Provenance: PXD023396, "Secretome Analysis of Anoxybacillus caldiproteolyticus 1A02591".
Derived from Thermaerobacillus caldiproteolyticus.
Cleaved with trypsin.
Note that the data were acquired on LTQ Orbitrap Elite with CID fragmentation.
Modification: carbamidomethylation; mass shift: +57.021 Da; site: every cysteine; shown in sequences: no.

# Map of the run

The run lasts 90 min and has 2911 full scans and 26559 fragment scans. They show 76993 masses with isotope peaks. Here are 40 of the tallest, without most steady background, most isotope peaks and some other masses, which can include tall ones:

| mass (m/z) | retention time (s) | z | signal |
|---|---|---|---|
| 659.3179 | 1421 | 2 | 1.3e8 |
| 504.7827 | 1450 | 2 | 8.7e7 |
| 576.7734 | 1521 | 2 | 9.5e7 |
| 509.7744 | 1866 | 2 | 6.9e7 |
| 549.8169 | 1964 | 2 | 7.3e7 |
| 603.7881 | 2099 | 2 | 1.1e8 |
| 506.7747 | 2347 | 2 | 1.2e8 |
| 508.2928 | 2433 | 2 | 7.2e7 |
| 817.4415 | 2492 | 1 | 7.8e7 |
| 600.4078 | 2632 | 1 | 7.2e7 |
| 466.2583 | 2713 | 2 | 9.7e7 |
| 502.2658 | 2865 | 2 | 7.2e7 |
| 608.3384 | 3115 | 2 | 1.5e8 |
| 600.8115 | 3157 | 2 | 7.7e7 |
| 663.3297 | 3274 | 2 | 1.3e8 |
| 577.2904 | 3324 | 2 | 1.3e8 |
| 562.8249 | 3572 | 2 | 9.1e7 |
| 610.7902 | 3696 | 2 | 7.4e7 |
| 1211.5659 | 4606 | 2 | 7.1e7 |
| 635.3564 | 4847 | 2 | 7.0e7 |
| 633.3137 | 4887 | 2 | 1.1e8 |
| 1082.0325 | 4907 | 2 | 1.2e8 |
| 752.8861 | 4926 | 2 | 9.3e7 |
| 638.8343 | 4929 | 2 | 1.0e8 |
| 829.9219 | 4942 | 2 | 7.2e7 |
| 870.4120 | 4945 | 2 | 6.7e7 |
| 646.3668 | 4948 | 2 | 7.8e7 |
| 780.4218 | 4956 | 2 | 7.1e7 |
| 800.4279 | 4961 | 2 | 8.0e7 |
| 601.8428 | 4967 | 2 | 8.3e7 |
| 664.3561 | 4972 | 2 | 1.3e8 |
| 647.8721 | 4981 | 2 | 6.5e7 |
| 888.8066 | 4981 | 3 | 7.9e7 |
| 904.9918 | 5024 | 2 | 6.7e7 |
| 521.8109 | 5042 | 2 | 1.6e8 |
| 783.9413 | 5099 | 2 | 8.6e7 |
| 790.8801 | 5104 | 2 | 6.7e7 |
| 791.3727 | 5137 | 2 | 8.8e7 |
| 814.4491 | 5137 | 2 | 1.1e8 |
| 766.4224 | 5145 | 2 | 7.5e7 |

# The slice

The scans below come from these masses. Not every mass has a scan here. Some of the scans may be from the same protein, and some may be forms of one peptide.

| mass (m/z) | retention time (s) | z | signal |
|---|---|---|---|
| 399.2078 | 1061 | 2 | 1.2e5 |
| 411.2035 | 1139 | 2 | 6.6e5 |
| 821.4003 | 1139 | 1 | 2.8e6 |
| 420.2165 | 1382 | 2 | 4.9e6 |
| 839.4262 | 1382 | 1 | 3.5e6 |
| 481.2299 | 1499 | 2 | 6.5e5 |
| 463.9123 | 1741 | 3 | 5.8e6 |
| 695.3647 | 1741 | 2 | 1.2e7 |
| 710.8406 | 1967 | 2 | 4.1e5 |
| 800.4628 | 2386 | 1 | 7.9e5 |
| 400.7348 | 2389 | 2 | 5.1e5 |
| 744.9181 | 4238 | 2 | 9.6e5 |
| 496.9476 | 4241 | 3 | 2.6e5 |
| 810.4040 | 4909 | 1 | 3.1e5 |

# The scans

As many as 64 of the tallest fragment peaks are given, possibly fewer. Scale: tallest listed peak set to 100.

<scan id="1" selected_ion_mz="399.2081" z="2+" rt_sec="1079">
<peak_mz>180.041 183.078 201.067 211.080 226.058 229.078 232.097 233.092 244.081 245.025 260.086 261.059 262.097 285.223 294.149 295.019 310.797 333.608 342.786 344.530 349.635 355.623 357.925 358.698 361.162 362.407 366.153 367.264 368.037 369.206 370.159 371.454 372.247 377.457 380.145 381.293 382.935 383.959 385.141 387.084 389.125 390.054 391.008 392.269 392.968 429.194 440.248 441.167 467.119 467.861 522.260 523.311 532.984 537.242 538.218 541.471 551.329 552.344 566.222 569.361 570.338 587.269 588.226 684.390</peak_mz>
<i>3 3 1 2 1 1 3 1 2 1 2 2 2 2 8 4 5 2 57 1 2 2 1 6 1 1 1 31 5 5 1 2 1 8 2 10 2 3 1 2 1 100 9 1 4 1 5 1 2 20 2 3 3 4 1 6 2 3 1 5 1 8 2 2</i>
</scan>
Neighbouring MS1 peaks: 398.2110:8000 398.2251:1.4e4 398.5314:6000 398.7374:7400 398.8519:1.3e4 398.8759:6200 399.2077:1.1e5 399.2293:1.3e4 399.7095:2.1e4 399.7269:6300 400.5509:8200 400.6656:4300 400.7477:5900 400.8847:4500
Peak labels: 369.206 (y3+), 440.248 (y4+), 587.269 (y5+), 294.149 (y5++)
Putative peptide: LPM[+15.9949]AHGR
Estimated probability: 0.65
Other possibilities: none of these (confidence 0.35)

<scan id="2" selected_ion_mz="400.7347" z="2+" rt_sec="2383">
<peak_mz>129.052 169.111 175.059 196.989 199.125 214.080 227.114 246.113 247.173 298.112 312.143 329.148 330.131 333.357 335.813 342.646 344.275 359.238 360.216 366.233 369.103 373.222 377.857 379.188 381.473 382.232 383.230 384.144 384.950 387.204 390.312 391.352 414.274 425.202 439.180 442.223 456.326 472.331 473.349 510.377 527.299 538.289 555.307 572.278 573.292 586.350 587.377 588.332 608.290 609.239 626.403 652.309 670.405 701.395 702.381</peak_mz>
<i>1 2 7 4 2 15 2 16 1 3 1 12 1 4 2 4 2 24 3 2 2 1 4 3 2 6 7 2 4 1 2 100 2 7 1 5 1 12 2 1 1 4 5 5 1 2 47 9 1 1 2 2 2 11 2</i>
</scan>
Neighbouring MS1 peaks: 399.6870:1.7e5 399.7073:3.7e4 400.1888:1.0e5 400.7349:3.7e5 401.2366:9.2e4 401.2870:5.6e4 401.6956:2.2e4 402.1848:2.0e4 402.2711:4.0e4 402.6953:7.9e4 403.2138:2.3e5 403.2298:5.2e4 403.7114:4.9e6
Peak labels: 359.238 (y3+), 472.331 (y4+), 701.395 (y6+), 329.148 (b3+), 442.223 (b4+), 555.307 (b5+), 425.202 (b4-NH3+), 538.289 (b5-NH3+)
Putative peptide: VNDLIAR
Estimated probability: 0.98

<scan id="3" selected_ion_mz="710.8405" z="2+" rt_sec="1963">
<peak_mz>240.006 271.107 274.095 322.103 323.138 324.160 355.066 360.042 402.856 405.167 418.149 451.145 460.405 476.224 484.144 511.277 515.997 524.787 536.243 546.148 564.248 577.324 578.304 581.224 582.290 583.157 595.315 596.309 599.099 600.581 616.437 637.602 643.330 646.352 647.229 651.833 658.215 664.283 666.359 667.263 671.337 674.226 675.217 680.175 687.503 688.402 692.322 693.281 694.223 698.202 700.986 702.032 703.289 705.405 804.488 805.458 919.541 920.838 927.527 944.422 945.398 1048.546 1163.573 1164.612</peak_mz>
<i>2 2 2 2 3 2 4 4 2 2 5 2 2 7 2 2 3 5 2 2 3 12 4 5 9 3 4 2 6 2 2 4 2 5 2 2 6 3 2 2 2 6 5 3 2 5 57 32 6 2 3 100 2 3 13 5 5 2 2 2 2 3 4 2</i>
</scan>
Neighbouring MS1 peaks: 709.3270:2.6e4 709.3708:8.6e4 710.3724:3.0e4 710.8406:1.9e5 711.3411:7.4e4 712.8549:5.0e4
Peak labels: 577.324 (y5+), 705.405 (y6+), 804.488 (y7+), 1048.546 (y9+), 524.787 (y9++), 1163.573 (y10+), 582.290 (y10++), 945.398 (b8+), 688.402 (y6-NH3+)
Putative peptide: EQDEDVKTAMVR
Estimated probability: 0.90

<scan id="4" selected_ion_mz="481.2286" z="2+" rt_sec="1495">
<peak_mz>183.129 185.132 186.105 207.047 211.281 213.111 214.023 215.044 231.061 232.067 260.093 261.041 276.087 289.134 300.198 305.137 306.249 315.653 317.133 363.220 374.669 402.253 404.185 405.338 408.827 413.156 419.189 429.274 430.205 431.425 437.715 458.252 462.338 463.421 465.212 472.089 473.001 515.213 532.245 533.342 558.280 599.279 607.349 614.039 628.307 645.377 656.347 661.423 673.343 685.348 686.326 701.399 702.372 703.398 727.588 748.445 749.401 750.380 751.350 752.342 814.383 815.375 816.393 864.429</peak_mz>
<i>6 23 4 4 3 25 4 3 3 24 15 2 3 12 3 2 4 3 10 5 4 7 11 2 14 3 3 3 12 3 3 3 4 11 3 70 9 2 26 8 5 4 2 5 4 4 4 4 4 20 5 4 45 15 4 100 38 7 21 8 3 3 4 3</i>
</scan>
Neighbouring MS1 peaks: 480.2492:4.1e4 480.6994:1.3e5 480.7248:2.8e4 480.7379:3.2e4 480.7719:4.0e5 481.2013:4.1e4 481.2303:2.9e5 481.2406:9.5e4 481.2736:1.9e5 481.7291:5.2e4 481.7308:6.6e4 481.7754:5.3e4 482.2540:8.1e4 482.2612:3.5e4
Peak labels: 404.185 (y3+), 532.245 (y4+), 702.372 (y6+), 317.133 (b3+), 430.205 (b4+), 558.280 (b5+), 515.213 (y4-NH3+), 628.307 (y5-NH3+), 685.348 (y6-NH3+), 289.134 (a3+)
Putative peptide: CVGIQNN[+0.9840]R
Estimated probability: 0.80
Other possibilities: CVGIQN[+0.9840]NR (confidence 0.20)
Too few site-determining ions to place the modification firmly.

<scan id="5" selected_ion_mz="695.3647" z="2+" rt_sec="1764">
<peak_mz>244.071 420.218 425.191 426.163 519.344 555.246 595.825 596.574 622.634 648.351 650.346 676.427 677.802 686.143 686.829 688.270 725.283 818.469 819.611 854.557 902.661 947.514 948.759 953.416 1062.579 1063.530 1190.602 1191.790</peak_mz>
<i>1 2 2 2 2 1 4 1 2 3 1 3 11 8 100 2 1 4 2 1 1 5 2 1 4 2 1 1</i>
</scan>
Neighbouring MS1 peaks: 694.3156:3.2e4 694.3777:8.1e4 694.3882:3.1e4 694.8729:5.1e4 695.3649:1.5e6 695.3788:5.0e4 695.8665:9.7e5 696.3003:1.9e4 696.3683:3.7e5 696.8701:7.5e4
Peak labels: 648.351 (y6+), 818.469 (y8+), 947.514 (y9+), 1190.602 (y11+), 595.825 (y11++), 555.246 (b5-NH3+)
Putative peptide: QAKDEGIEVTTAK
Estimated probability: 0.90

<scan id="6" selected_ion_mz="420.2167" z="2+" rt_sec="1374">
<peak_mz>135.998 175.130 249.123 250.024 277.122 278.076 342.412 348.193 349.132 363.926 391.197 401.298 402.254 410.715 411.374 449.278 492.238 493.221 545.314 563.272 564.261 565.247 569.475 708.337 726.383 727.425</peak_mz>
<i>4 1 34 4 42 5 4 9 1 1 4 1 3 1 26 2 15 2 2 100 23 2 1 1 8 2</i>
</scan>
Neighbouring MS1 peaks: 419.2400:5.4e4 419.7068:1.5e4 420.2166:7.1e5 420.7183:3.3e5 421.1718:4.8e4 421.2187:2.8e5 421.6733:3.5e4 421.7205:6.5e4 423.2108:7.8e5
Peak labels: 391.197 (y3+), 492.238 (y4+), 563.272 (y5+), 348.193 (b3+), 708.337 (y6-H2O+)
Putative peptide: IYATTDR
Estimated probability: 0.98

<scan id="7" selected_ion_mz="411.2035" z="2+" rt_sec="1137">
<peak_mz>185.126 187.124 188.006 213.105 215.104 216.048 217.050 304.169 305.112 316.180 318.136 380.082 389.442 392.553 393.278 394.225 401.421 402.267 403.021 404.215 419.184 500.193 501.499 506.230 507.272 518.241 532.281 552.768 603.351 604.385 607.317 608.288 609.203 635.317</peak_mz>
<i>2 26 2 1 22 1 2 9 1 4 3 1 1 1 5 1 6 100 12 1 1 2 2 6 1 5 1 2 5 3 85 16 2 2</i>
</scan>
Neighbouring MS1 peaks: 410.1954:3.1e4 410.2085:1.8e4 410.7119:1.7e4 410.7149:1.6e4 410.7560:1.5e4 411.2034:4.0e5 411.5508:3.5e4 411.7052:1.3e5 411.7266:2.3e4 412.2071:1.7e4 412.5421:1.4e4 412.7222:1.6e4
Peak labels: 304.169 (y2+), 419.184 (y3+), 506.230 (y4+), 316.180 (b3+), 518.241 (b5+)
Putative peptide: TLTSDER
Estimated probability: 0.90

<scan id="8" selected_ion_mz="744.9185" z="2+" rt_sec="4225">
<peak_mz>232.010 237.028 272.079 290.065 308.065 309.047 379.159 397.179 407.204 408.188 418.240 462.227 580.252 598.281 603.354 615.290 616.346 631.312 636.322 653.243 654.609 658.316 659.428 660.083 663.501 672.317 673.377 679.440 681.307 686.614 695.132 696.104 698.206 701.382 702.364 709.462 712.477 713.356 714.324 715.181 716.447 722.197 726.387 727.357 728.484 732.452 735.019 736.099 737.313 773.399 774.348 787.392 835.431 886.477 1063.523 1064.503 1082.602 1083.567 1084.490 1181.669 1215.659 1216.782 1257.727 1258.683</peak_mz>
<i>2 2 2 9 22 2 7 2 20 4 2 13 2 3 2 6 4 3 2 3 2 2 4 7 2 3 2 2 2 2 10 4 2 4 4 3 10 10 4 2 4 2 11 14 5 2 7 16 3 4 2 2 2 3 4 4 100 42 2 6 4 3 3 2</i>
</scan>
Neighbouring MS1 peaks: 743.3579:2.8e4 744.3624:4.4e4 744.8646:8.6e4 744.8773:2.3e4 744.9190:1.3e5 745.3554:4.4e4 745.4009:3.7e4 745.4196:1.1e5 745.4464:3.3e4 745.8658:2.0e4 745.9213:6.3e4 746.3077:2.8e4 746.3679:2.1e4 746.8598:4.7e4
Peak labels: 631.312 (y7+), 702.364 (y8+), 773.399 (y9+), 886.477 (y10+), 1082.602 (y12+), 1181.669 (y13+), 603.354 (b6+), 716.447 (b7+), 1257.727 (b14+)
Putative peptide: AVHVPVIAAGGIGDGR
Estimated probability: 0.90

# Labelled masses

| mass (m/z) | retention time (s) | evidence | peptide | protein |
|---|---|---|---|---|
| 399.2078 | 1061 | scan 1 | LPM[+15.9949]AHGR (uncertain) | Putative acetyltransferase (A0A7V9Z5E4), if the peptide is right |
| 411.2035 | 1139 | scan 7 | TLTSDER | chdC |
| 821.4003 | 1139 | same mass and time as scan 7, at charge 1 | TLTSDER | chdC |
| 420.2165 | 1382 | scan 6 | IYATTDR | pgi |
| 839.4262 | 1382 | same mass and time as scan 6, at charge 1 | IYATTDR | pgi |
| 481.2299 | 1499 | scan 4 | CVGIQNN[+0.9840]R (site uncertain) | pfkA |
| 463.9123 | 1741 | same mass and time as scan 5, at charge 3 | QAKDEGIEVTTAK | Dihydrolipoyl dehydrogenase (A0A7W0BXL3) |
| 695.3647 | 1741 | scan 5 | QAKDEGIEVTTAK | Dihydrolipoyl dehydrogenase (A0A7W0BXL3) |
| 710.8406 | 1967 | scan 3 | EQDEDVKTAMVR | DUF4397 domain-containing protein (A0A7W0C0X8) |
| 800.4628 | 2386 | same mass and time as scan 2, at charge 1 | VNDLIAR | ftsY |
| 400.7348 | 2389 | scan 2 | VNDLIAR | ftsY |
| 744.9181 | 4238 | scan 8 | AVHVPVIAAGGIGDGR | Probable nitronate monooxygenase (A0A7V9Z6W6) |
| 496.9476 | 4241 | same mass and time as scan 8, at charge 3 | AVHVPVIAAGGIGDGR | Probable nitronate monooxygenase (A0A7V9Z6W6) |
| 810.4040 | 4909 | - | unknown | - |